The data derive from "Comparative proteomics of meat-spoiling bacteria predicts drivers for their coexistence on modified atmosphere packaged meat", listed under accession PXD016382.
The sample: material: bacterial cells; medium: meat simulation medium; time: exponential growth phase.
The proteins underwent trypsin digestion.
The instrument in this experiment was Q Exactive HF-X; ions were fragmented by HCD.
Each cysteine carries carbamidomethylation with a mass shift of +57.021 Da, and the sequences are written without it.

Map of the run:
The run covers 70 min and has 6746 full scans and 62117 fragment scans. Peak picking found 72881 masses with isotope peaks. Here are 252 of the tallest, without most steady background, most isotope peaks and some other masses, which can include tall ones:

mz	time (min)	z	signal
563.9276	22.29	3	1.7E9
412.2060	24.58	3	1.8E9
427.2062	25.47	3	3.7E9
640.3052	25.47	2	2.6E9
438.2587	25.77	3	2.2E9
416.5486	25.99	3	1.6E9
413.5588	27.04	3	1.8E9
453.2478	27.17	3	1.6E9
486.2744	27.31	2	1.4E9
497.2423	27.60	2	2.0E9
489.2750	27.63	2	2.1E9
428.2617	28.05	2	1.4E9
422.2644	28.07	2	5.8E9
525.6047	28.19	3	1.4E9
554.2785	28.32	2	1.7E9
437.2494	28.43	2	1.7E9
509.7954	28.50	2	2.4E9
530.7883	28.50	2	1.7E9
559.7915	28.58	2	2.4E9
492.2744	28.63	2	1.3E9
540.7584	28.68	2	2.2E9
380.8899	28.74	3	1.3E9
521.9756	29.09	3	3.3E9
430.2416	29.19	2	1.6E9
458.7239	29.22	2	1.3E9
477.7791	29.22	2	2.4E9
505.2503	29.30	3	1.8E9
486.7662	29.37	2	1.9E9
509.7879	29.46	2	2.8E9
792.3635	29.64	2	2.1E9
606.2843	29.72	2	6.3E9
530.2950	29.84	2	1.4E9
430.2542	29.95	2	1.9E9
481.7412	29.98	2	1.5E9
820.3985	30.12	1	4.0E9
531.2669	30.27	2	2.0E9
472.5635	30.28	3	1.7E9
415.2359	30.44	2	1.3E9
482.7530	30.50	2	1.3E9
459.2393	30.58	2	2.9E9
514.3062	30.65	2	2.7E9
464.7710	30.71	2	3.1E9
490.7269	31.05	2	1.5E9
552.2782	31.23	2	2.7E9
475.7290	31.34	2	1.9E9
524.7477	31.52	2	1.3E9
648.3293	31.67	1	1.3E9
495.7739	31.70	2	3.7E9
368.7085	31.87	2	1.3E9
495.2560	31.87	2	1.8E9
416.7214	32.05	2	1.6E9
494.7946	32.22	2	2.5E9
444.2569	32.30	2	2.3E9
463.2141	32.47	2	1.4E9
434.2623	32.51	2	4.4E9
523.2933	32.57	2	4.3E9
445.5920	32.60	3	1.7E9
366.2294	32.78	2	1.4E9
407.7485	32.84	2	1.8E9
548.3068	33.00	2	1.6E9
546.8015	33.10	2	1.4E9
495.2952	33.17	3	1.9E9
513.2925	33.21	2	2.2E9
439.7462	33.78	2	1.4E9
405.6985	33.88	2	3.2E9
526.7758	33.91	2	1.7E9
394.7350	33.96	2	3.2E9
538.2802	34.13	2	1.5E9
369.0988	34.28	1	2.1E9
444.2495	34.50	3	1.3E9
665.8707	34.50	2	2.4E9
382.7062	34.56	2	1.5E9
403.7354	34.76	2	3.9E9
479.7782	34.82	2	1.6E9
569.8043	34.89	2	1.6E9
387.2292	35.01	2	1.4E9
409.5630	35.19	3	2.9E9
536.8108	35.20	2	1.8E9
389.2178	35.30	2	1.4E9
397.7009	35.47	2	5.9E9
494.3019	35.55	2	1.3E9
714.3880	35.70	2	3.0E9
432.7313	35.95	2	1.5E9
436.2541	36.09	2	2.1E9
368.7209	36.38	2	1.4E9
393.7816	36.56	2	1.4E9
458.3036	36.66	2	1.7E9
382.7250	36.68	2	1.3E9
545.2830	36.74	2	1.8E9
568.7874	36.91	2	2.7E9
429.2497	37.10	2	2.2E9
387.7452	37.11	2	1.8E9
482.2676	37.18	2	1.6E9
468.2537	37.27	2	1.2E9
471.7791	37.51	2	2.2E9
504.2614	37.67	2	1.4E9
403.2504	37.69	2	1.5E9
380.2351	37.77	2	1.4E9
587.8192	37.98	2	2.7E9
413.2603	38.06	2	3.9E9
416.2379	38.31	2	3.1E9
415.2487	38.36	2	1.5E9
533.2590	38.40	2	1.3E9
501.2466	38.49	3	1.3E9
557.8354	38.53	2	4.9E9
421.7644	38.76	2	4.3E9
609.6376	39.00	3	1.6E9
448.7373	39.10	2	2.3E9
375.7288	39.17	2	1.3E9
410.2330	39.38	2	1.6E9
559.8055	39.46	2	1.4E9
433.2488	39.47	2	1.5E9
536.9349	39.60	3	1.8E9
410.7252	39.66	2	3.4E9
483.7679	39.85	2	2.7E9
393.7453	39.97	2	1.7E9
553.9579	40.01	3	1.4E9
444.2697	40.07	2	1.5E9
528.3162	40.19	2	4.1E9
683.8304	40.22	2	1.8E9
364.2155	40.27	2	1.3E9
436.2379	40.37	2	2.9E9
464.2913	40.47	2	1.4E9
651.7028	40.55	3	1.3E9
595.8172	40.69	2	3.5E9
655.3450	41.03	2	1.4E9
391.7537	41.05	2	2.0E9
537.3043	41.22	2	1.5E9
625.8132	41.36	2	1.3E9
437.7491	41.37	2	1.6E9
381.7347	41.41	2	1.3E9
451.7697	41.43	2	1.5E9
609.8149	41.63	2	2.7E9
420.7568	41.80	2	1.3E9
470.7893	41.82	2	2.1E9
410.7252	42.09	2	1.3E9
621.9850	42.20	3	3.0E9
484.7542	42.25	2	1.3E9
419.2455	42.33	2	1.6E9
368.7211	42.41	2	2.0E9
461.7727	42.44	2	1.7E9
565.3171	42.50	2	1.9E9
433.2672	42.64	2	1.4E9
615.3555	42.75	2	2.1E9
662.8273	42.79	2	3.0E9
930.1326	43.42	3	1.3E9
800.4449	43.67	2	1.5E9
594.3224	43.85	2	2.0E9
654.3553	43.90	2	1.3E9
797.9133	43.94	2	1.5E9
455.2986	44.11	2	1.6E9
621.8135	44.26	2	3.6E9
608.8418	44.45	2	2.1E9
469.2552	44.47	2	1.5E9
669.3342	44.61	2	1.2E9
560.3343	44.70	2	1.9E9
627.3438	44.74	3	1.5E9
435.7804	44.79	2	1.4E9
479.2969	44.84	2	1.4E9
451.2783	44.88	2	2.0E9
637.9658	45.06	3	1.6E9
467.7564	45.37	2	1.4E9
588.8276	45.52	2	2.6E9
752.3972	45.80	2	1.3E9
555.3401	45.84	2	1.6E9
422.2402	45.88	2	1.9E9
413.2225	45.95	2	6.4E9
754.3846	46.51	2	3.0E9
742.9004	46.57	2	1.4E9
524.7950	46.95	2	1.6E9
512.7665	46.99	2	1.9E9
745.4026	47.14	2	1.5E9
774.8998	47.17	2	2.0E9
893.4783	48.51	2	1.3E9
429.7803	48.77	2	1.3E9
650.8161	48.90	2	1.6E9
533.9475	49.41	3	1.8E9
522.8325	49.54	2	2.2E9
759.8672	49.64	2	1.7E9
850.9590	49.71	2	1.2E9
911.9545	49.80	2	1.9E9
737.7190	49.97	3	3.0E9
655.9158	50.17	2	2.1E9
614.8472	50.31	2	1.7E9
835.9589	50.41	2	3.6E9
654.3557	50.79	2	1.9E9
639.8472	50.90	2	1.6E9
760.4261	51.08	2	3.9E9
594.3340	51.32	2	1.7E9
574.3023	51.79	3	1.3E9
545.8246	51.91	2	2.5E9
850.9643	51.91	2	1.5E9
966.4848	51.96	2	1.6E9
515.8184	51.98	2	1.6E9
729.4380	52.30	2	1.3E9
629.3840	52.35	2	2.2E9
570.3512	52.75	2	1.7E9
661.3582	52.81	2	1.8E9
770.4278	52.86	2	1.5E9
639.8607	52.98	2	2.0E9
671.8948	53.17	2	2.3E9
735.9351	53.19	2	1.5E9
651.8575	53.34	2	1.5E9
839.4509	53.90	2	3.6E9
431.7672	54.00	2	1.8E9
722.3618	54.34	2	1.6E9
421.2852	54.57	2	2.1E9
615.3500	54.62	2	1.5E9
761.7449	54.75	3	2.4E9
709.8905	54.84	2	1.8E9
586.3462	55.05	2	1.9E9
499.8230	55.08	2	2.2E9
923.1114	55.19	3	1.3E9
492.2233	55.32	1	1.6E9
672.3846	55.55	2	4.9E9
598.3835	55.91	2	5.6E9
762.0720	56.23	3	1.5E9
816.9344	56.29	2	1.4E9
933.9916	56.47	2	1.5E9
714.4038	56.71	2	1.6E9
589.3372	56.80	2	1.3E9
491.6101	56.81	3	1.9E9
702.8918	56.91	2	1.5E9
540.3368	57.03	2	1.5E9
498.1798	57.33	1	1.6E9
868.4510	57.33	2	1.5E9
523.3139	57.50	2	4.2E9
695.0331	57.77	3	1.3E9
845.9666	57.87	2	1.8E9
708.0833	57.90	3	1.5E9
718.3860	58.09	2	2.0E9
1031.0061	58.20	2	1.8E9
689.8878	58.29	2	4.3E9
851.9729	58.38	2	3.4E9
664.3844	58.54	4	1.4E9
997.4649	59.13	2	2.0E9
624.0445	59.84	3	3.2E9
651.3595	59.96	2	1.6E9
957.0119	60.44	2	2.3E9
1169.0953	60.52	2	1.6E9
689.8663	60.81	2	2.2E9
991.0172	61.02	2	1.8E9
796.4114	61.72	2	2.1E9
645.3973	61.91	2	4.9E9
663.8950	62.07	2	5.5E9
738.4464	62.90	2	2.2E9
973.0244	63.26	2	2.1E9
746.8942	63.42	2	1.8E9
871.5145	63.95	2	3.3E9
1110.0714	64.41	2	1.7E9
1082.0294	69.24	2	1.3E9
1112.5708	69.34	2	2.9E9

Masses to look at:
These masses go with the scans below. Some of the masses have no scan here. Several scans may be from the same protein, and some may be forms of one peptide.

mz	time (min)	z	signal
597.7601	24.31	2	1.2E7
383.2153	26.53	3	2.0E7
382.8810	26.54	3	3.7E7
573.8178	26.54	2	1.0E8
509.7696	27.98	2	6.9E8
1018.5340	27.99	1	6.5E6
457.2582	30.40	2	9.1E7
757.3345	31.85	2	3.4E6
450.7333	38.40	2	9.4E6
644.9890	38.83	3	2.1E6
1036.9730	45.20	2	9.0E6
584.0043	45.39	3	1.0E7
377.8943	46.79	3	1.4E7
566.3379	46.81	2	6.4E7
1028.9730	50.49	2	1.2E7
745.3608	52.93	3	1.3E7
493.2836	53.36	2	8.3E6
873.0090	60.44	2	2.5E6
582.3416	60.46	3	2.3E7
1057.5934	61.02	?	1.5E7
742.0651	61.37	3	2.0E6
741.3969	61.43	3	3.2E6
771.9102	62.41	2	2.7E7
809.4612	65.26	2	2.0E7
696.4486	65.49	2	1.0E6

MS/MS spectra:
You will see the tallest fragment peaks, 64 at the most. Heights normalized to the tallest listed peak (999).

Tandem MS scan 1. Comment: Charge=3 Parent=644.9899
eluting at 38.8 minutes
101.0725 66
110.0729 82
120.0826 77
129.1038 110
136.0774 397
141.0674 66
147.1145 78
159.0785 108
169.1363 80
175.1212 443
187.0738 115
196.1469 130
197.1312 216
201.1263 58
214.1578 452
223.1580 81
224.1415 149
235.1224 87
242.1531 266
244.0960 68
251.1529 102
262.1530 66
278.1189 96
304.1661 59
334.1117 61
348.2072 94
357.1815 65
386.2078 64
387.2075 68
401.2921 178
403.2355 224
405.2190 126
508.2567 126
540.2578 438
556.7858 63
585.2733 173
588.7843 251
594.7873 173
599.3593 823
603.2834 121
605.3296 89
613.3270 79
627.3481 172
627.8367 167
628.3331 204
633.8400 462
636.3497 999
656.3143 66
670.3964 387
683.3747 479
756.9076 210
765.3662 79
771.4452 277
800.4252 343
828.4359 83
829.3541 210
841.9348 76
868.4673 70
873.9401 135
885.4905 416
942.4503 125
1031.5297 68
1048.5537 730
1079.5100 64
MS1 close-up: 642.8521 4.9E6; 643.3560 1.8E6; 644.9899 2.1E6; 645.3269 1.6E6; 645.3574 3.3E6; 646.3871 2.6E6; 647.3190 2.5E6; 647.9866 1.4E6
Fragment assignments: y1 +R = 175.1212; y2 +S = 262.1530; y11^2+ = 605.3296; y12^2+ +G = 633.8400; y13^2+ +V = 683.3747; y14^2+ +F = 756.9076; y15^2+ +S = 800.4252; y16^2+ +M[+15.9949] = 873.9401; b2 +GE = 187.0738; b3 +M[+15.9949] = 334.1117; b6-CH4SO = 603.2834; a2 = 159.0785; imm. F = 120.0826
Leading candidate: GEM[+15.9949]SFVGPRPSPLGNESR (prob. 0.99)
Source protein: UDP-phosphate galactose phosphotransferase (CKN69_01950, A0A2R7ZZK1)

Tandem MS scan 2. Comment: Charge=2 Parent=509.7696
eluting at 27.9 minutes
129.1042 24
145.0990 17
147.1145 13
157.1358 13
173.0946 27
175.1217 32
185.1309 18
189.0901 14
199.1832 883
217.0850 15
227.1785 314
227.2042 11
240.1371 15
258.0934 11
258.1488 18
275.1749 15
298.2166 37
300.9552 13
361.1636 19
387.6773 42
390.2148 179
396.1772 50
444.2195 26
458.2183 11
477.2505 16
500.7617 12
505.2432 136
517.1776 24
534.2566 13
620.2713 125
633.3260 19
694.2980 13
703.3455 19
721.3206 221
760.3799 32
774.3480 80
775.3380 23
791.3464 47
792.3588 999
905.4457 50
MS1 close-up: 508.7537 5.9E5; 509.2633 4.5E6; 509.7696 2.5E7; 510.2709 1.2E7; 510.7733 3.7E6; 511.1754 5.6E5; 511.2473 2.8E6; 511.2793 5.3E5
Fragment assignments: y1 +R = 175.1217; y4 +GSA = 390.2148; y5 +D = 505.2432; y6 +D = 620.2713; y7 +T = 721.3206; y7^2+ = 361.1636; y8 +A = 792.3588; y9 +I = 905.4457; b2 +LI = 227.1785; b3 +A = 298.2166; y8-H2O = 774.3480; y8-NH3 = 775.3380; y8-H2O^2+ = 387.6773; y9-H2O^2+ = 444.2195; a2 = 199.1832; precursor-H2O^2+ = 500.7617; int AT-CO = 145.0990; int IA-CO = 157.1358; int AT = 173.0946; int IA = 185.1309; int TD-CO = 189.0901; int TD = 217.0850
Leading candidate: LIATDDGSAR (prob. 0.99)
Source protein: Aminopeptidase (CKN69_01890, A0A2R7ZYV4)

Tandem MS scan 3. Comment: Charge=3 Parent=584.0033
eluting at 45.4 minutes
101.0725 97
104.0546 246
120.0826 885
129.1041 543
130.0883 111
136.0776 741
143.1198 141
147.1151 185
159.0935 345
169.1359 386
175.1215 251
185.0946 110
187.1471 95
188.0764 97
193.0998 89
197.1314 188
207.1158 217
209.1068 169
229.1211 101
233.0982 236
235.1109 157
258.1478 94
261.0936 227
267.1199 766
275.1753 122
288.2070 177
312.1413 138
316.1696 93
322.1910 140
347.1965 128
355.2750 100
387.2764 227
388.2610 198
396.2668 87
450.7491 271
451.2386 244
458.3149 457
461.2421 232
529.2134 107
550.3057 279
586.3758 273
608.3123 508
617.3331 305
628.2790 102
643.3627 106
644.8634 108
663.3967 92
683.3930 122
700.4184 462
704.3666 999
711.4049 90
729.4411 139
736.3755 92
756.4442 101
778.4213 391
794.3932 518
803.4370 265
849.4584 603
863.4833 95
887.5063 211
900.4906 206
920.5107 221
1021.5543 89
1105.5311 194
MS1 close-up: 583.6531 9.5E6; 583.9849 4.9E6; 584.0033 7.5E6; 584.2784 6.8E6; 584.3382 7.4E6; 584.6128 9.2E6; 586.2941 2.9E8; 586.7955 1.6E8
Fragment assignments: y1 +R = 175.1215; y2 +L = 288.2070; y3 +V = 387.2764; y4 +A = 458.3149; y5 +Q = 586.3758; y6 +N = 700.4184; y7 +Y = 863.4833; y8 +G = 920.5107; y9 +T = 1021.5543; y12^2+ +PGI = 644.8634; b2 +FS = 235.1109; b7 = 729.4411; b9 +TG = 887.5063; y6-NH3 = 683.3930; b3-H2O = 316.1696; a2 = 207.1158; int KPGI = 396.2668; imm. Q = 101.0725; imm. F = 120.0826; imm. Y = 136.0776
Leading candidate: FSVKPGITGYNQAVLR (prob. 0.99)
Source protein: UDP-phosphate galactose phosphotransferase (CKN69_01950, A0A2R7ZZK1)

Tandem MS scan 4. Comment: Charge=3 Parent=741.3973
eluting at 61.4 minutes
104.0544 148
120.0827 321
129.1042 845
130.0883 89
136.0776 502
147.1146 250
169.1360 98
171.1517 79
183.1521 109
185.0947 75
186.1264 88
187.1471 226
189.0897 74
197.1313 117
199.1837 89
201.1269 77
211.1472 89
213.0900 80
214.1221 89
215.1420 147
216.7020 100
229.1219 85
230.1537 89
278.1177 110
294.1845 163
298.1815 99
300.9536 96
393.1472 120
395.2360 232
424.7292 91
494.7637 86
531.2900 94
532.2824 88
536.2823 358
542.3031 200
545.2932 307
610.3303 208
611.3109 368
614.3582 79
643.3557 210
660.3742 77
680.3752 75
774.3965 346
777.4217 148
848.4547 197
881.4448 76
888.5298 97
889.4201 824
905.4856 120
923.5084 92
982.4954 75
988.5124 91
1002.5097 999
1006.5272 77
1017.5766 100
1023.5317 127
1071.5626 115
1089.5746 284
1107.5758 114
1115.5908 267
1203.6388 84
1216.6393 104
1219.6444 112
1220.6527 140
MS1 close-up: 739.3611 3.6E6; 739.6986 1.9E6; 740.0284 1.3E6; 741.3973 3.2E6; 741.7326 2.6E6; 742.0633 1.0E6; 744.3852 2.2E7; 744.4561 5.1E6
Fragment assignments: y1 +K = 147.1146; y2 +F = 294.1845; y3 +T = 395.2360; y4 +F = 542.3031; y5 +T = 643.3557; y6 +M = 774.3965; y7 +D = 889.4201; y8 +L = 1002.5097; y9 +I = 1115.5908; y10 +T = 1216.6393; b2 +ST = 189.0897; b6 = 614.3582; b7 +Y = 777.4217; b8 +A = 848.4547; b8^2+ = 424.7292; b9 +G = 905.4856; b10 +T = 1006.5272; b11 +T = 1107.5758; b12 +I = 1220.6527; y1-H2O = 129.1042; y1-NH3 = 130.0883; b10-H2O = 988.5124; b10-H2O^2+ = 494.7637; b11-H2O = 1089.5746; b11-H2O^2+ = 545.2932; b12-NH3 = 1203.6388; int PL-CO = 183.1521; int TI-CO = 187.1471; int TI-H2O = 197.1313; int LS = 201.1269; int PL = 211.1472; int TI = 215.1420; int LD = 229.1219; int TK = 230.1537; int PLS = 298.1815; int PLSYA = 532.2824; imm. M = 104.0544; imm. F = 120.0827; imm. Y = 136.0776
Leading candidate: STKPLSYAGTTILDMTFTFK (prob. 0.99)
Source protein: Aminopeptidase (CKN69_01890, A0A2R7ZYV4)

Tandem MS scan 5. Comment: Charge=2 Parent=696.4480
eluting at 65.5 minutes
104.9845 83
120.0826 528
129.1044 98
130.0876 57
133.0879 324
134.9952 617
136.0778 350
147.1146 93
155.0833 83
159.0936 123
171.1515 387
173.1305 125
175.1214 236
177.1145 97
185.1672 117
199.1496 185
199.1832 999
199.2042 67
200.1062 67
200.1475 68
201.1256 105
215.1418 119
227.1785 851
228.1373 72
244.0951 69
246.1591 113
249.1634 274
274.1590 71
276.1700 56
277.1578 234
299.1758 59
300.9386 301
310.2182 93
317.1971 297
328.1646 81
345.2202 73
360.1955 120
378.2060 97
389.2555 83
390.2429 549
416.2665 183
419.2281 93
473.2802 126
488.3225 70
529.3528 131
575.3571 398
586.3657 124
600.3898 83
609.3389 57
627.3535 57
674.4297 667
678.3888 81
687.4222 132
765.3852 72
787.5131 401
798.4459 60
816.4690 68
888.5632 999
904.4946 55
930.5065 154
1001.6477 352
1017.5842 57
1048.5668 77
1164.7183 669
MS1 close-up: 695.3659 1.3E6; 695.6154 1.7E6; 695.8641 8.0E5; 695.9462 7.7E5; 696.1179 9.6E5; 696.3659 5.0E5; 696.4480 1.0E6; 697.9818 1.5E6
Fragment assignments: y1 +R = 175.1214; y2 +T = 276.1700; y3 +I = 389.2555; y4 +V = 488.3225; y5 +S = 575.3571; y6 +V = 674.4297; y7 +I = 787.5131; y8 +T = 888.5632; y9 +L = 1001.6477; y10 +Y = 1164.7183; b2 +II = 227.1785; b3 +Y = 390.2429; b5-H2O = 586.3657; a2 = 199.1832; int LT = 215.1418; int IY-CO = 249.1634; int IY = 277.1578; int YLT-H2O = 360.1955; int YLT = 378.2060; imm. Y = 136.0778
Leading candidate: IIYLTIVSVITR with an M+1 precursor (prob. 0.99)
Source protein: UDP-phosphate galactose phosphotransferase (CKN69_01950, A0A2R7ZZK1)

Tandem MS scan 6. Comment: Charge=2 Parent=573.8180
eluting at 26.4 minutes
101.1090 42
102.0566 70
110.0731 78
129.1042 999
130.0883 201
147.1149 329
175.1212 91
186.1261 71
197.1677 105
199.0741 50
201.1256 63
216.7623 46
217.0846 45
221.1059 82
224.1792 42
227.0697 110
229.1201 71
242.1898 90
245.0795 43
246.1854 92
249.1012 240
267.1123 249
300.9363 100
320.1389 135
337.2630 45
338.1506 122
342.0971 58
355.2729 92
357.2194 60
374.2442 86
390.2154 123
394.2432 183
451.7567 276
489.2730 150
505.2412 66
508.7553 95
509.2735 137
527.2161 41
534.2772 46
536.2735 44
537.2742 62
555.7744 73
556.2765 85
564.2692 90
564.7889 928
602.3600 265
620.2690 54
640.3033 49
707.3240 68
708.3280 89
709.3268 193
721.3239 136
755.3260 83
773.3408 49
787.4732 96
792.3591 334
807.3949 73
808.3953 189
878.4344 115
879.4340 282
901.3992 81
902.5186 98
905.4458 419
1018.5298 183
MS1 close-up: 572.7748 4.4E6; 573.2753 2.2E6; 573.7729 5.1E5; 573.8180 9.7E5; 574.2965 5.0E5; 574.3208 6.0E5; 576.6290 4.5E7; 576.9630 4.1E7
Against scan 2, the neutral mass is about 128.10 Da heavier. The peaks in common include that scan's y1, y4, y5, y6, y7, y8 and y9. Moved by the same mass: that scan's b2 to 355.2729 (b3 here).
Fragment assignments: y1 +R = 175.1212; y4 +GSA = 390.2154; y5 +D = 505.2412; y6 +D = 620.2690; y7 +T = 721.3239; y8 +A = 792.3591; y9 +I = 905.4458; y10 +L = 1018.5298; b2 +KL = 242.1898; b3 +I = 355.2729; b2-H2O = 224.1792; b3-H2O = 337.2630; a1 = 101.1090
Leading candidate: KLIATDDGSAR (prob. 0.99)
Source protein: Aminopeptidase (CKN69_01890, A0A2R7ZYV4)

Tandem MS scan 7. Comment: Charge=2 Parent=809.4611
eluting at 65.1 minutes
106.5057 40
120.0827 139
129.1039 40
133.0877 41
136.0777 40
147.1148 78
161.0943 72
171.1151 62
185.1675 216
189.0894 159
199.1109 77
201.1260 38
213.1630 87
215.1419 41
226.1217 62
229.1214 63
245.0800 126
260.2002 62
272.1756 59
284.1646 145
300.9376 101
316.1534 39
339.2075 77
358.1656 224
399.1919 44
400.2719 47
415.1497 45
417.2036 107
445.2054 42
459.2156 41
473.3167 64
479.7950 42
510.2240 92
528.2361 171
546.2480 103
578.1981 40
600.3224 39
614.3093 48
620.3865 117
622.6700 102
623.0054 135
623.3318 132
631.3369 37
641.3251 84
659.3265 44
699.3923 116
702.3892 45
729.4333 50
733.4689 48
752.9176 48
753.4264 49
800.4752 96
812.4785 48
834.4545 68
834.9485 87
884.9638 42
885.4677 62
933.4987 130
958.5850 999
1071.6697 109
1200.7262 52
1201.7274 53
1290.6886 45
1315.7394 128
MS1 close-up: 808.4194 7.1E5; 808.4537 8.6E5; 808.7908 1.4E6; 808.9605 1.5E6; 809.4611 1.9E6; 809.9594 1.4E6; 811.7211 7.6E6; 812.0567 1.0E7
Fragment assignments: y1 +K = 147.1148; y2 +L = 260.2002; y4 +NV = 473.3167; y5 +F = 620.3865; y6 +I = 733.4689; y8 +PQ = 958.5850; y8^2+ = 479.7950; y9 +L = 1071.6697; y11 +DE = 1315.7394; b2 +TS = 189.0894; b4 +ID = 417.2036; b5 +E = 546.2480; b6 +L = 659.3265; y1-H2O = 129.1039; b3-H2O = 284.1646; b4-H2O = 399.1919; b5-H2O = 528.2361; b6-H2O = 641.3251; a2 = 161.0943; a6 = 631.3369; int VL-CO = 185.1675; int SI = 201.1260; int VL = 213.1630; int PQ = 226.1217; int ID = 229.1214; int DE = 245.0800; int SID = 316.1534; int LPQ = 339.2075; int IDE = 358.1656; int PQIFN = 600.3224; int PQIFNV = 699.3923; imm. F = 120.0827
Leading candidate: TSIDELPQIFNVLK with an M+1 precursor (prob. 0.99)
Source protein: UDP-phosphate galactose phosphotransferase (CKN69_01950, A0A2R7ZZK1)

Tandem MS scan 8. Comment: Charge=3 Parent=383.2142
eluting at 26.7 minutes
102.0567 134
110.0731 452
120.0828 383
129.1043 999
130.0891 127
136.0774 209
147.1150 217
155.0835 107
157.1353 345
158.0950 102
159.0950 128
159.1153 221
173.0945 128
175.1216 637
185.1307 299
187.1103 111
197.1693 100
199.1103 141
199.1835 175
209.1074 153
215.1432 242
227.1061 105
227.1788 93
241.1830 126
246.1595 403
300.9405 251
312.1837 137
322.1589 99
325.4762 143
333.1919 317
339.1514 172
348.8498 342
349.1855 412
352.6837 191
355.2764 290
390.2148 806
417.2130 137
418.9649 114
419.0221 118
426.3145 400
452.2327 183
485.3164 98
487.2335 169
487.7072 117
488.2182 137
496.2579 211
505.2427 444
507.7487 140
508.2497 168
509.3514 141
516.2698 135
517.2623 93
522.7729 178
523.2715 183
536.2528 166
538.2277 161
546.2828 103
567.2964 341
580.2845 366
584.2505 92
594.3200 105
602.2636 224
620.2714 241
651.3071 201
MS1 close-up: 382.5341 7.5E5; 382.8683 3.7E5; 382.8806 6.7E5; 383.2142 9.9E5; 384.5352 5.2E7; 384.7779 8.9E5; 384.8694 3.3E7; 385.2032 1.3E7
Fragment assignments: y1 +R = 175.1216; y2 +A = 246.1595; y3 +S = 333.1919; y4 +G = 390.2148; y5 +D = 505.2427; y6 +D = 620.2714; b3 +KLI = 355.2764; b4 +A = 426.3145; y1-NH3 = 158.0950; y5-H2O = 487.2335; y5-NH3 = 488.2182; y6-H2O = 602.2636; b5-H2O = 509.3514
Leading candidate: KLIATDDGSAR with an M+1 precursor (prob. 0.99)
Source protein: Aminopeptidase (CKN69_01890, A0A2R7ZYV4)

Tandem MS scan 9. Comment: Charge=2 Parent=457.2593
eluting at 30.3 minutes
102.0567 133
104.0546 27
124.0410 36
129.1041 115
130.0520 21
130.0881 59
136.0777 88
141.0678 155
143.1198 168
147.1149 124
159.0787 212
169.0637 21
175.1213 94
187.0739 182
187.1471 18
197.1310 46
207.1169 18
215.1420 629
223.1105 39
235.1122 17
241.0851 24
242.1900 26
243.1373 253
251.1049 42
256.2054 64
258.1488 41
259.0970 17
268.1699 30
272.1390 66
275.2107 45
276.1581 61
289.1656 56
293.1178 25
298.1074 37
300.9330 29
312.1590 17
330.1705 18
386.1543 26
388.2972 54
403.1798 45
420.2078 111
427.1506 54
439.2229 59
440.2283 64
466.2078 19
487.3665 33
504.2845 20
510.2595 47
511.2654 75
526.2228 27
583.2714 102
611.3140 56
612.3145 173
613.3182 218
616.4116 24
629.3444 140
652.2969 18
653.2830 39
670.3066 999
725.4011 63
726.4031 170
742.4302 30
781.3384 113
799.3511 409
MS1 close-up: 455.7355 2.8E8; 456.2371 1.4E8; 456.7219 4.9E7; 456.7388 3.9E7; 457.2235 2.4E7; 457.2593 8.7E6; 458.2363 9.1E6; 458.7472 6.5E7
Fragment assignments: y1 +K = 147.1149; y2 +K = 275.2107; y3 +L = 388.2972; y4 +V = 487.3665; y5 +E = 616.4116; b2 +[-17.0265]-QG = 169.0637; b3 +E = 298.1074; b4 +E = 427.1506; b5 +V = 526.2228; y1-H2O = 129.1041; y1-NH3 = 130.0881; a2 = 141.0678; imm. E = 102.0567
Leading candidate: [-17.0265]-QGEEVLKK (prob. 0.90)
Source protein: Aminopeptidase (CKN69_01890, A0A2R7ZYV4)

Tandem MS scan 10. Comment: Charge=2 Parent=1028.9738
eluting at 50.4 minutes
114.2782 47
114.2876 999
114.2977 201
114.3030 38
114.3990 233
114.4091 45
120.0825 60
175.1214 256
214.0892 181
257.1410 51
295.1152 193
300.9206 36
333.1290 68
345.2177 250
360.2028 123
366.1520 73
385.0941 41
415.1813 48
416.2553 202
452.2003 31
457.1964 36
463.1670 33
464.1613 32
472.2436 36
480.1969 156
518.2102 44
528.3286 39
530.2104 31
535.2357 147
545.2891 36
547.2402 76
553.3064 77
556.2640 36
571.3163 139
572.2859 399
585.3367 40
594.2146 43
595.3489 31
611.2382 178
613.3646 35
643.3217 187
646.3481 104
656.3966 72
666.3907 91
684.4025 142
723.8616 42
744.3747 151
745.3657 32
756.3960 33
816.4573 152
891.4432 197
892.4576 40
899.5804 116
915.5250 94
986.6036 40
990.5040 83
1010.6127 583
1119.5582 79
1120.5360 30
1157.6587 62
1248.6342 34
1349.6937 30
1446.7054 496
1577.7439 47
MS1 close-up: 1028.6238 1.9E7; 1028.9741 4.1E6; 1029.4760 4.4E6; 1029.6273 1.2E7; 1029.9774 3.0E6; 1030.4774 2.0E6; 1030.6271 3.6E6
Fragment assignments: y1 +R = 175.1214; y3 +AN = 360.2028; y5 +PD = 572.2859; y6 +A = 643.3217; y7 +T = 744.3747; y8 +F = 891.4432; y9 +V = 990.5040; y10 +E = 1119.5582; y13 +PTE = 1446.7054; y13^2+ = 723.8616; y14 +M = 1577.7439; b2 +FM[+15.9949] = 295.1152; b3 +A = 366.1520; b4 +N = 480.1969; b5 +M = 611.2382; b4-NH3 = 463.1670; b5-CH4SO = 547.2402; b5-NH3 = 594.2146; a4 = 452.2003; int M[+15.9949]AN = 333.1290; int PTEE = 457.1964; int PTEEV = 556.2640; imm. F = 120.0825
Leading candidate: FM[+15.9949]ANMPTEEVFTAPDANR (prob. 0.99)
Source protein: Aminopeptidase (CKN69_01890, A0A2R7ZYV4)

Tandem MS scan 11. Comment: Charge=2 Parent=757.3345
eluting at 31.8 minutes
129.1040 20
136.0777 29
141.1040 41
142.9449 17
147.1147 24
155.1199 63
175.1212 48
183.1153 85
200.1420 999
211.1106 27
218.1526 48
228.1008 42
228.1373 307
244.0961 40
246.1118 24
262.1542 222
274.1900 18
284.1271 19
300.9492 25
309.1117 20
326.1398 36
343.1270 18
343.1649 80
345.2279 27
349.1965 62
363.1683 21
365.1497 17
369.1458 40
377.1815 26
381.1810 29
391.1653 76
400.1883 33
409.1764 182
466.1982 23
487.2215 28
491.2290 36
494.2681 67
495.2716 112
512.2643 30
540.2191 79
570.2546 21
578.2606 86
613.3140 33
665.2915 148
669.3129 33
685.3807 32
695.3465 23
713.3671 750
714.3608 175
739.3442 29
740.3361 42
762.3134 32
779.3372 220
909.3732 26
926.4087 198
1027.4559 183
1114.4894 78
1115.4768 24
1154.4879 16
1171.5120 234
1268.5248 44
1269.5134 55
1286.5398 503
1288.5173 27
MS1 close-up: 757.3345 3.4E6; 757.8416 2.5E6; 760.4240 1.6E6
Fragment assignments: y1 +R = 175.1212; y2 +S = 262.1542; y3 +D = 377.1815; y4 +N = 491.2290; y5 +S = 578.2606; y6 +S = 665.2915; y7 +N = 779.3372; y8 +F = 926.4087; y9 +T = 1027.4559; y10 +S = 1114.4894; y11 +G = 1171.5120; y12 +D = 1286.5398; b2 +NI = 228.1373; b3 +D = 343.1649; b4 +G = 400.1883; b5 +S = 487.2215; y7-NH3 = 762.3134; y8-NH3 = 909.3732; y11-NH3 = 1154.4879; y12-H2O = 1268.5248; y12-NH3 = 1269.5134; b2-NH3 = 211.1106; b3-NH3 = 326.1398; b6-H2O = 570.2546; a2 = 200.1420; int GST-H2O = 228.1008; int GST = 246.1118; int TFN = 363.1683
Leading candidate: NIDGSTFNSSNDSR (prob. 0.90)
Source protein: UDP-phosphate galactose phosphotransferase (CKN69_01950, A0A2R7ZZK1)

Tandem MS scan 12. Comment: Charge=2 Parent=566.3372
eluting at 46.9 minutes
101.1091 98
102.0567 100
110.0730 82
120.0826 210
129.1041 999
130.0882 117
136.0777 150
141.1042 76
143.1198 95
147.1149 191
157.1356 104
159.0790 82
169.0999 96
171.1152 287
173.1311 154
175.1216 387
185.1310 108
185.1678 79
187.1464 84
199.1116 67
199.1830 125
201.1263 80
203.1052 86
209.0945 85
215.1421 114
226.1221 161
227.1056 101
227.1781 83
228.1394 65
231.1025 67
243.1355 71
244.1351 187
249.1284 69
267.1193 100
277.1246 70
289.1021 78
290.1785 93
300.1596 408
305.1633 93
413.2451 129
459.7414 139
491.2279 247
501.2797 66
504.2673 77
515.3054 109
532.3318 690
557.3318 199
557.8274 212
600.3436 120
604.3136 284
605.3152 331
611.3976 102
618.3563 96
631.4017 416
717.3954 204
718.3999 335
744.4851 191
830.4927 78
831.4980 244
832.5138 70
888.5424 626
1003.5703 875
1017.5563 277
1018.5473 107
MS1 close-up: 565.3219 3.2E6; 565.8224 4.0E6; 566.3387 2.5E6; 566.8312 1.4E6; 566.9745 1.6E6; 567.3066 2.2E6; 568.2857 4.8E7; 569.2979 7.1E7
Fragment assignments: y1 +R = 175.1216; y4 +PIF = 532.3318; y5 +V = 631.4017; y6 +I = 744.4851; y8 +GS = 888.5424; y9 +D = 1003.5703; b2 +KD = 244.1351; b6 = 600.3436; y2-NH3 = 305.1633; y4-NH3 = 515.3054; b2-H2O = 226.1221; b2-NH3 = 227.1056; a1 = 101.1091; precursor-H2O^2+ = 557.3318; precursor-NH3^2+ = 557.8274; imm. F = 120.0826
Leading candidate: KDGSIVPIFR (prob. 0.99)
Source protein: Aminopeptidase (CKN69_01890, A0A2R7ZYV4)

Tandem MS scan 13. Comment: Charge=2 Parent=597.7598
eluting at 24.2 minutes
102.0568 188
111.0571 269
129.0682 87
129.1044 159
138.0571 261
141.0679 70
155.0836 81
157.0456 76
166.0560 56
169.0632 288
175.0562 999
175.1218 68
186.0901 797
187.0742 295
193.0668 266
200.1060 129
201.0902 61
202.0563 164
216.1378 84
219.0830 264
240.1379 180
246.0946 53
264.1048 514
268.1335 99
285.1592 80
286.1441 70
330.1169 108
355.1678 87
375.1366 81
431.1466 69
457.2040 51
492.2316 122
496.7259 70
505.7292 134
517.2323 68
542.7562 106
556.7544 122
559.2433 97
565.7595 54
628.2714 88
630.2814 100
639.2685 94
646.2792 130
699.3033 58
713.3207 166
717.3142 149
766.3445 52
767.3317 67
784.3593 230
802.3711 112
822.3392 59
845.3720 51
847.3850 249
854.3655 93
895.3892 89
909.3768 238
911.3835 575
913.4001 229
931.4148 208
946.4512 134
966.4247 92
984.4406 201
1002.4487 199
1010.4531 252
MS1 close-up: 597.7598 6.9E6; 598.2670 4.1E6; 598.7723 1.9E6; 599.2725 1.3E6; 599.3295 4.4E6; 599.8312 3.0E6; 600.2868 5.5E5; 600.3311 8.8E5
Fragment assignments: -
Leading candidate: none found

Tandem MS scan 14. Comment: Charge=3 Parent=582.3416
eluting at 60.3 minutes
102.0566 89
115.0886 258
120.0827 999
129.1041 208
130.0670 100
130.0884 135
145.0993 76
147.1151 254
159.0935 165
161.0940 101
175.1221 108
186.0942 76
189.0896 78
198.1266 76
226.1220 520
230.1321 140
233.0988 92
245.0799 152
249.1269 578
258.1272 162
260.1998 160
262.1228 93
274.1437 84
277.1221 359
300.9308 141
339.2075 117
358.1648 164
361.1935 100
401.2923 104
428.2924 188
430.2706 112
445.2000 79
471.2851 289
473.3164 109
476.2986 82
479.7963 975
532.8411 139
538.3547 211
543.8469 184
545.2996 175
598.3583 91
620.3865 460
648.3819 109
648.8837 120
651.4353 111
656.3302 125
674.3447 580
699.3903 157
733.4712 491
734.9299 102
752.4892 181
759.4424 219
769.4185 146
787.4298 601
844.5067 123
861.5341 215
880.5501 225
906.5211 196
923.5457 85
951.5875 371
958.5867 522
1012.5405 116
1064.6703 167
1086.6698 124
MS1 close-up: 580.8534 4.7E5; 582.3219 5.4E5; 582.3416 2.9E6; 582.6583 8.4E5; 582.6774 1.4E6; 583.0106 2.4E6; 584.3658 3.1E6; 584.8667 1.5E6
Fragment assignments: y1 +K = 147.1151; y2 +L = 260.1998; y4 +NV = 473.3164; y5 +F = 620.3865; y6 +I = 733.4712; y7 +Q = 861.5341; y8 +P = 958.5867; y8^2+ = 479.7963; b3^2+ +KTS = 159.0935; b4 +I = 430.2706; b5 +D = 545.2996; b6 +E = 674.3447; b7 +L = 787.4298; b9 +PQ = 1012.5405; y1-H2O = 129.1041; y1-NH3 = 130.0884; y7-NH3 = 844.5067; y8-NH3^2+ = 471.2851; b6-H2O = 656.3302; b7-H2O = 769.4185; int TS-CO = 161.0940; int TS = 189.0896; int PQ-CO = 198.1266; int PQ = 226.1220; int DE = 245.0799; int FN = 262.1228; int LPQ = 339.2075; int IDE = 358.1648; int FNV = 361.1935; int SIDE = 445.2000; int PQIFNV = 699.3903; imm. E = 102.0566; imm. F = 120.0827
Leading candidate: KTSIDELPQIFNVLK (prob. 0.99)
Source protein: UDP-phosphate galactose phosphotransferase (CKN69_01950, A0A2R7ZZK1)

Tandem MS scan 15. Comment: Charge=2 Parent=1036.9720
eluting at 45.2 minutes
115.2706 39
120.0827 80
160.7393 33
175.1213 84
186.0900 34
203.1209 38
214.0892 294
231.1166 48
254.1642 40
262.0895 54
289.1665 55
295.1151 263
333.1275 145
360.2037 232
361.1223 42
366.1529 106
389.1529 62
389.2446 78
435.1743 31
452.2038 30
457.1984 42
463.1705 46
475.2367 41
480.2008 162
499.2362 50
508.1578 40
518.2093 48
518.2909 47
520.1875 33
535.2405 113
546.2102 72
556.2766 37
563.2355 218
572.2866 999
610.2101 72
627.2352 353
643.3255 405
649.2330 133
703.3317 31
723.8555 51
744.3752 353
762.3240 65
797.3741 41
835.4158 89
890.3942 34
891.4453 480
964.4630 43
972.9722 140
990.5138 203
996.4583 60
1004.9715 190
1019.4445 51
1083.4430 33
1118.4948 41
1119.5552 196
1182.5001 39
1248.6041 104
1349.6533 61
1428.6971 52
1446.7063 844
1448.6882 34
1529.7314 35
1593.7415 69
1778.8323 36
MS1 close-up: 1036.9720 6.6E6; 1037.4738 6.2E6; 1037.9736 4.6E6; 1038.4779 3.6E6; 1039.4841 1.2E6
Compared with scan 10, the neutral mass is about 16.00 Da heavier. The peaks in common include scan 10's y5, y6, y7, y8, y9, y10, y13 and y13^2+. Moved by the same mass: scan 10's b5 to 627.2352, y14 to 1593.7415.
Fragment assignments: y1 +R = 175.1213; y2 +N = 289.1665; y3 +A = 360.2037; y4 +D = 475.2367; y5 +P = 572.2866; y6 +A = 643.3255; y7 +T = 744.3752; y8 +F = 891.4453; y9 +V = 990.5138; y10 +E = 1119.5552; y11 +E = 1248.6041; y12 +T = 1349.6533; y13 +P = 1446.7063; y13^2+ = 723.8555; y14 +M[+15.9949] = 1593.7415; y14^2+ = 797.3741; y16 +AN = 1778.8323; b2 +FM[+15.9949] = 295.1151; b3 +A = 366.1529; b4 +N = 480.2008; b5 +M[+15.9949] = 627.2352; b10 = 1182.5001; y13-H2O = 1428.6971; b2-CH4SO = 231.1166; b4-NH3 = 463.1705; b5-CH4SO = 563.2355; b5-NH3 = 610.2101; b10-CH4SO = 1118.4948; a4 = 452.2038; precursor-CH4SO^2+ = 1004.9715; int AN = 186.0900; int NM[+15.9949] = 262.0895; int M[+15.9949]AN = 333.1275; int PTEE = 457.1984; imm. F = 120.0827
Leading candidate: FM[+15.9949]ANM[+15.9949]PTEEVFTAPDANR (prob. 0.99)
Source protein: Aminopeptidase (CKN69_01890, A0A2R7ZYV4)

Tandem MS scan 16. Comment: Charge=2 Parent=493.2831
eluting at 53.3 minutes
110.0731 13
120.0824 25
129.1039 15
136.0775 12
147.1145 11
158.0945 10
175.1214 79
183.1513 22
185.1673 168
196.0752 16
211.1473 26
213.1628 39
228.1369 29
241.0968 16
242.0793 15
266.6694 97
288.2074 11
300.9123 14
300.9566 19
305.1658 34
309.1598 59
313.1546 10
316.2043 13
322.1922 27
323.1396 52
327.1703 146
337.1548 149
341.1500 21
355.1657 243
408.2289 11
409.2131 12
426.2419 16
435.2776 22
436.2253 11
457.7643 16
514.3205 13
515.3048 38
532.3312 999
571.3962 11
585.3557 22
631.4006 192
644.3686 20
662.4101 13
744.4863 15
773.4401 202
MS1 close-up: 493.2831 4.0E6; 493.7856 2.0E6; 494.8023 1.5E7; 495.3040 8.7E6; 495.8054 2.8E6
Against scan 12, this peptide measures about 146.11 Da lighter. Recurring here: that scan's y1, y4, y5 and y6.
Fragment assignments: y1 +R = 175.1214; y2 +F = 322.1922; y3 +I = 435.2776; y4 +P = 532.3312; y4^2+ = 266.6694; y5 +V = 631.4006; y5^2+ = 316.2043; y6 +I = 744.4863; b3 +D[-18.0106]GS = 242.0793; b4 +I = 355.1657; y1-NH3 = 158.0945; y2-NH3 = 305.1658; y4-H2O = 514.3205; y4-NH3 = 515.3048; b4-H2O = 337.1548; b5-H2O = 436.2253; a4 = 327.1703; int PI-CO = 183.1513; int IV-CO = 185.1673; int PI = 211.1473; int IV = 213.1628; imm. F = 120.0824
Leading candidate: D[-18.0106]GSIVPIFR (prob. 0.50); alternatively DGS[-18.0106]IVPIFR (prob. 0.40)
Same sequence; the site is what is uncertain.
Source protein: Aminopeptidase (CKN69_01890, A0A2R7ZYV4)

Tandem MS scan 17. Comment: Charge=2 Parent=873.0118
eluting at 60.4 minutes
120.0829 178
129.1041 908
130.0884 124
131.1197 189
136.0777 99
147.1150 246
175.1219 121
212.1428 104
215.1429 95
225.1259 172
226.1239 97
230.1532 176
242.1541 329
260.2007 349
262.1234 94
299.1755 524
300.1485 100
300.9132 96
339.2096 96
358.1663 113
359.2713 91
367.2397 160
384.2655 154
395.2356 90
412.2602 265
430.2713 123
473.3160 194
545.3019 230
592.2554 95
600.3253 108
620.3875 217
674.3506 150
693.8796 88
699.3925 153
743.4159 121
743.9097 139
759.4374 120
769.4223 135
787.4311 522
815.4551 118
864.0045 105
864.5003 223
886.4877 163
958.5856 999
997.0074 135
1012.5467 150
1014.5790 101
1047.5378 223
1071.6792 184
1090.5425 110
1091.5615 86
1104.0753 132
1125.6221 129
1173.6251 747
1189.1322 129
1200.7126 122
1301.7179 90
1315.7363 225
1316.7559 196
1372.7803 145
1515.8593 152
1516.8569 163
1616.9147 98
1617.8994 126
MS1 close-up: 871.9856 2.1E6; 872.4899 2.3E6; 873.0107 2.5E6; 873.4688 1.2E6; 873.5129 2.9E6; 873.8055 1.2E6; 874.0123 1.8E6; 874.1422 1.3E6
The same neutral mass as scan 14, at another charge and at about the same time. Recurring here: that scan's b6, b7, b9, y1, y2, y4, y5 and y8.
Fragment assignments: y1 +K = 147.1150; y2 +L = 260.2007; y3 +V = 359.2713; y4 +N = 473.3160; y5 +F = 620.3875; y8 +PQI = 958.5856; y9 +L = 1071.6792; y10 +E = 1200.7126; y11 +D = 1315.7363; y13 +SI = 1515.8593; y14 +T = 1616.9147; b2 +KT = 230.1532; b4 +SI = 430.2713; b5 +D = 545.3019; b6 +E = 674.3506; b7 +L = 787.4311; b9 +PQ = 1012.5467; b10 +I = 1125.6221; b12^2+ +FN = 693.8796; b13^2+ +V = 743.4159; y1-H2O = 129.1041; y1-NH3 = 130.0884; b2-H2O = 212.1428; b3-H2O = 299.1755; b4-H2O = 412.2602; b7-H2O = 769.4223; a7 = 759.4374; precursor-H2O^2+ = 864.0045; precursor-NH3^2+ = 864.5003; int PQ = 226.1239; int QI = 242.1541; int FN = 262.1234; int LPQ = 339.2096; int IDE = 358.1663; int PQIFN = 600.3253; int PQIFNV = 699.3925; imm. F = 120.0829; y13 M+1 = 1516.8569
Leading candidate: KTSIDELPQIFNVLK (prob. 0.99)
Source protein: UDP-phosphate galactose phosphotransferase (CKN69_01950, A0A2R7ZZK1)

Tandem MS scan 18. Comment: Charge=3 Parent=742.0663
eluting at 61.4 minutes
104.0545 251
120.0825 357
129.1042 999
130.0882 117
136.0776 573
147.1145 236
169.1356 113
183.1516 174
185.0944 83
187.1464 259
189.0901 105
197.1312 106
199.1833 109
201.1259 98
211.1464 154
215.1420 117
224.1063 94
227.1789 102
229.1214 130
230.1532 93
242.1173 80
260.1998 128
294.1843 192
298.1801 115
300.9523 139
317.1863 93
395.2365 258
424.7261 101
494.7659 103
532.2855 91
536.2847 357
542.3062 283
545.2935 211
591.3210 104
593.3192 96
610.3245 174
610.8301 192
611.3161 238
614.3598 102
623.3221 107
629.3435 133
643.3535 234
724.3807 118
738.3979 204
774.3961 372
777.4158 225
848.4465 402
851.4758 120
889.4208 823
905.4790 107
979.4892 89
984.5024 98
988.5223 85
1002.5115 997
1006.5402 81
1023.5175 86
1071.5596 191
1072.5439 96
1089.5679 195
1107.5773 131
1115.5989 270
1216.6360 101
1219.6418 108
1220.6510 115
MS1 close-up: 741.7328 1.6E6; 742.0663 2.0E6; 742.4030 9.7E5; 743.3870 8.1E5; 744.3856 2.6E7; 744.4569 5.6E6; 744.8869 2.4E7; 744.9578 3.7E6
Fragment assignments: y1 +K = 147.1145; y2 +F = 294.1843; y3 +T = 395.2365; y4 +F = 542.3062; y5 +T = 643.3535; y6 +M = 774.3961; y7 +D = 889.4208; y8 +L = 1002.5115; y9 +I = 1115.5989; y10 +T = 1216.6360; b2 +ST = 189.0901; b3 +K = 317.1863; b6 +PLS = 614.3598; b7 +Y = 777.4158; b8 +A = 848.4465; b8^2+ = 424.7261; b9 +G = 905.4790; b10 +T = 1006.5402; b11 +T = 1107.5773; b12 +I = 1220.6510; b12^2+ = 610.8301; y1-H2O = 129.1042; y1-NH3 = 130.0882; y8-H2O = 984.5024; b10-H2O = 988.5223; b10-H2O^2+ = 494.7659; b11-H2O = 1089.5679; b11-H2O^2+ = 545.2935; int PL-CO = 183.1516; int TI-CO = 187.1464; int TI-H2O = 197.1312; int IL-CO = 199.1833; int LS = 201.1259; int PL = 211.1464; int TI = 215.1420; int IL = 227.1789; int LD = 229.1214; int TK = 230.1532; int PLS = 298.1801; int PLSYA = 532.2855; imm. M = 104.0545; imm. F = 120.0825; imm. Y = 136.0776
Leading candidate: STKPLSYAGTTILDMTFTFK with an M+2 precursor (prob. 0.99)
Source protein: Aminopeptidase (CKN69_01890, A0A2R7ZYV4)

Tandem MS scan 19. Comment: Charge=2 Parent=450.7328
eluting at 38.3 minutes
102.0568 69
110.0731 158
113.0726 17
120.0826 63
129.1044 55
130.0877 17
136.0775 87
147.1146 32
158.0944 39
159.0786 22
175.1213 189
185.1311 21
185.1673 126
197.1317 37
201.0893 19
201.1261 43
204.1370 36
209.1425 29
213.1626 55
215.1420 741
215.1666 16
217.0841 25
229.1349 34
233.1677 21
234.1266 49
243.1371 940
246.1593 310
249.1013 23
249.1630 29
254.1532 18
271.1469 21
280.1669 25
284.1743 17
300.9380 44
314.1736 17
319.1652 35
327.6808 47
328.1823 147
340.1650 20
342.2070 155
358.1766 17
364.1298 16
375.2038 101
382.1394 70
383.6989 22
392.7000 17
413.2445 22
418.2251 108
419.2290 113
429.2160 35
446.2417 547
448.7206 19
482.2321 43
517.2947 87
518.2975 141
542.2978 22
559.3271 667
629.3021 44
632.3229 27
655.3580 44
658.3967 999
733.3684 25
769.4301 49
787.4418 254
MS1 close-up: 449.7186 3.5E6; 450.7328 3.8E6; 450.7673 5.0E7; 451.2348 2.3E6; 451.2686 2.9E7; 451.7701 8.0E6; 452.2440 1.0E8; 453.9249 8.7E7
Fragment assignments: y1 +K = 147.1146; y2 +G = 204.1370; y3 +N[+0.9840] = 319.1652; y4 +Y = 482.2321; y5 +F = 629.3021; b2 +GT = 159.0786; y1-H2O = 129.1044; y1-NH3 = 130.0877; b3-H2O = 254.1532; imm. F = 120.0826; imm. Y = 136.0775
Leading candidate: GTIFYN[+0.9840]GK (prob. 0.90)
Source protein: UDP-phosphate galactose phosphotransferase (CKN69_01950, A0A2R7ZZK1)

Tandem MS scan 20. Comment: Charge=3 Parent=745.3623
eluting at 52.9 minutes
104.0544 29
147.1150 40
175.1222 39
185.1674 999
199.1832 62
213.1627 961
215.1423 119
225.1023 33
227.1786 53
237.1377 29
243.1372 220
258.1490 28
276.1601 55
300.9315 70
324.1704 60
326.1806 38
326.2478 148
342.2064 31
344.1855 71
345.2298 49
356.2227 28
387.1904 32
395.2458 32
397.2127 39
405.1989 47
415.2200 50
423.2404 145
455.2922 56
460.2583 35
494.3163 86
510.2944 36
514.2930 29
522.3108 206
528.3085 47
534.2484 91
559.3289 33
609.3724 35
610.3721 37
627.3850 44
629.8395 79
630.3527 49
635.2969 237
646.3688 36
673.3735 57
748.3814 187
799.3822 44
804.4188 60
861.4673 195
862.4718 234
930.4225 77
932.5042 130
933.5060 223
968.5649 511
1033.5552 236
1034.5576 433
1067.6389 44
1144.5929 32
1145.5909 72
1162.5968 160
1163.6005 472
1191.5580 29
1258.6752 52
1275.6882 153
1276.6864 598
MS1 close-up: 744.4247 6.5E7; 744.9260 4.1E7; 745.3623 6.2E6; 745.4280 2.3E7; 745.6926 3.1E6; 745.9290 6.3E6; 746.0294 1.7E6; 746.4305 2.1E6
Fragment assignments: y1 +R = 175.1222; y3 +GI = 345.2298; y4 +D = 460.2583; y5 +V = 559.3289; y6 +N = 673.3735; y7 +M = 804.4188; y11 = 1191.5580; b7 = 799.3822; b8 +M = 930.4225; b6-NH3 = 635.2969; imm. M = 104.0544
Leading candidate: SNVHVDFMIGSNEMNVDGIR (prob. 0.90)
Source protein: Aminopeptidase (CKN69_01890, A0A2R7ZYV4)
Probable second peptide in the scan: VIIETALLTEEEK, charge 2, m/z 744.43; its peaks: y1 = 147.1150; b2 = 213.1627; y2 = 276.1601; b3 = 326.2478; b4 = 455.2922; y4 = 534.2484; b6 = 627.3850; y6 = 748.3814; y7 = 861.4673; y8 = 932.5042; y9 = 1033.5552; y10 = 1162.5968; y11 = 1275.6882

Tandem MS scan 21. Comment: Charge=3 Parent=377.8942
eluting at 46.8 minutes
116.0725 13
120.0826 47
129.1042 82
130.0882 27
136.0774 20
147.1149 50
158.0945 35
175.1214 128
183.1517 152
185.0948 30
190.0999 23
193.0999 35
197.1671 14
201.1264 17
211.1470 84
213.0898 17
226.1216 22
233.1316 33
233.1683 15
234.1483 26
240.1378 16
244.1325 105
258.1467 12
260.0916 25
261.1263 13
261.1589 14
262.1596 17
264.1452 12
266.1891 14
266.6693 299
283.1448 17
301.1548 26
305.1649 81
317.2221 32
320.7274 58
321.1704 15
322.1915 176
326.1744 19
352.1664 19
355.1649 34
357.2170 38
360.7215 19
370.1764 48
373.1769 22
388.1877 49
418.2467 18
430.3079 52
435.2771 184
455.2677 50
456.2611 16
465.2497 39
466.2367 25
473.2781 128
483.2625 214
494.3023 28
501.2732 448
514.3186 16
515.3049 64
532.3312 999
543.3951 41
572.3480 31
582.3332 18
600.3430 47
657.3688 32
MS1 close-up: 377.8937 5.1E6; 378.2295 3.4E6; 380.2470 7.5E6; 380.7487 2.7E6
The same neutral mass as scan 12, at another charge and at about the same time. Shared peaks include scan 12's b2, b6, y1 and y4.
Fragment assignments: y1 +R = 175.1214; y2 +F = 322.1915; y3 +I = 435.2771; y4 +P = 532.3312; y4^2+ = 266.6693; b2 +KD = 244.1325; b3 +G = 301.1548; b4 +S = 388.1877; b5 +I = 501.2732; b6 +V = 600.3430; y1-NH3 = 158.0945; y2-NH3 = 305.1649; y3-NH3 = 418.2467; y4-H2O = 514.3186; y4-NH3 = 515.3049; b2-H2O = 226.1216; b3-H2O = 283.1448; b4-H2O = 370.1764; b5-H2O = 483.2625; b6-H2O = 582.3332; a5 = 473.2781; a6 = 572.3480; int PI-CO = 183.1517; int SI = 201.1264; int PI = 211.1470; int GSI-H2O = 240.1378; int GSI = 258.1467; int DGS = 260.0916; int GSIV = 357.2170; int DGSI = 373.1769; imm. F = 120.0826
Leading candidate: KDGSIVPIFR (prob. 0.99)
Source protein: Aminopeptidase (CKN69_01890, A0A2R7ZYV4)
Probable second peptide in the scan: DPLLGLK, charge 2, m/z 378.24; its peaks: y1 = 147.1149; b2 = 213.0898; y3 = 317.2221; b3 = 326.1744; y4 = 430.3079; y5 = 543.3951

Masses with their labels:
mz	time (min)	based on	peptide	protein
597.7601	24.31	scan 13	no label	-
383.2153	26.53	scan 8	KLIATDDGSAR with an M+1 precursor	Aminopeptidase (A0A2R7ZYV4)
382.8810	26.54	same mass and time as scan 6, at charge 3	KLIATDDGSAR	Aminopeptidase (A0A2R7ZYV4)
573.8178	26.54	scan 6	KLIATDDGSAR	Aminopeptidase (A0A2R7ZYV4)
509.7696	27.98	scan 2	LIATDDGSAR	Aminopeptidase (A0A2R7ZYV4)
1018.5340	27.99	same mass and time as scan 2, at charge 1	LIATDDGSAR	Aminopeptidase (A0A2R7ZYV4)
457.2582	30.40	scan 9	[-17.0265]-QGEEVLKK	Aminopeptidase (A0A2R7ZYV4)
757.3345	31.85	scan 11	NIDGSTFNSSNDSR	UDP-phosphate galactose phosphotransferase (A0A2R7ZZK1)
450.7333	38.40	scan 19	GTIFYN[+0.9840]GK	UDP-phosphate galactose phosphotransferase (A0A2R7ZZK1)
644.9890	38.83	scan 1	GEM[+15.9949]SFVGPRPSPLGNESR	UDP-phosphate galactose phosphotransferase (A0A2R7ZZK1)
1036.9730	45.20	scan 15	FM[+15.9949]ANM[+15.9949]PTEEVFTAPDANR	Aminopeptidase (A0A2R7ZYV4)
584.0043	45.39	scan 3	FSVKPGITGYNQAVLR	UDP-phosphate galactose phosphotransferase (A0A2R7ZZK1)
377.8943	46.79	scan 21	KDGSIVPIFR	Aminopeptidase (A0A2R7ZYV4)
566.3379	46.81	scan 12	KDGSIVPIFR	Aminopeptidase (A0A2R7ZYV4)
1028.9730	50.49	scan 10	FM[+15.9949]ANMPTEEVFTAPDANR	Aminopeptidase (A0A2R7ZYV4)
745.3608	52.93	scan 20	SNVHVDFMIGSNEMNVDGIR	Aminopeptidase (A0A2R7ZYV4)
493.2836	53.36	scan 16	D[-18.0106]GSIVPIFR (site uncertain)	Aminopeptidase (A0A2R7ZYV4)
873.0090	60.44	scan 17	KTSIDELPQIFNVLK	UDP-phosphate galactose phosphotransferase (A0A2R7ZZK1)
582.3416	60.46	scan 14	KTSIDELPQIFNVLK	UDP-phosphate galactose phosphotransferase (A0A2R7ZZK1)
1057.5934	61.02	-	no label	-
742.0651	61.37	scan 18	STKPLSYAGTTILDMTFTFK with an M+2 precursor	Aminopeptidase (A0A2R7ZYV4)
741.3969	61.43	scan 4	STKPLSYAGTTILDMTFTFK	Aminopeptidase (A0A2R7ZYV4)
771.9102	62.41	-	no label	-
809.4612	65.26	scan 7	TSIDELPQIFNVLK with an M+1 precursor	UDP-phosphate galactose phosphotransferase (A0A2R7ZZK1)
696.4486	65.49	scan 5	IIYLTIVSVITR with an M+1 precursor	UDP-phosphate galactose phosphotransferase (A0A2R7ZZK1)

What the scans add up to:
- Scans 1, 3, 5, 7, 11, 14, 17 and 19: 7 peptides of UDP-phosphate galactose phosphotransferase (CKN69_01950, A0A2R7ZZK1). These scans cover residues 39-46, 72-85, 95-127, 136-151 and 178-189 of its 195 residues.
- Scans 2, 4, 6, 8, 9, 10, 12, 15, 16, 18, 20 and 21: 8 peptides of Aminopeptidase (CKN69_01890, A0A2R7ZYV4). These scans cover residues 245-262, 269-288, 299-316 and 378-407 of its 412 residues.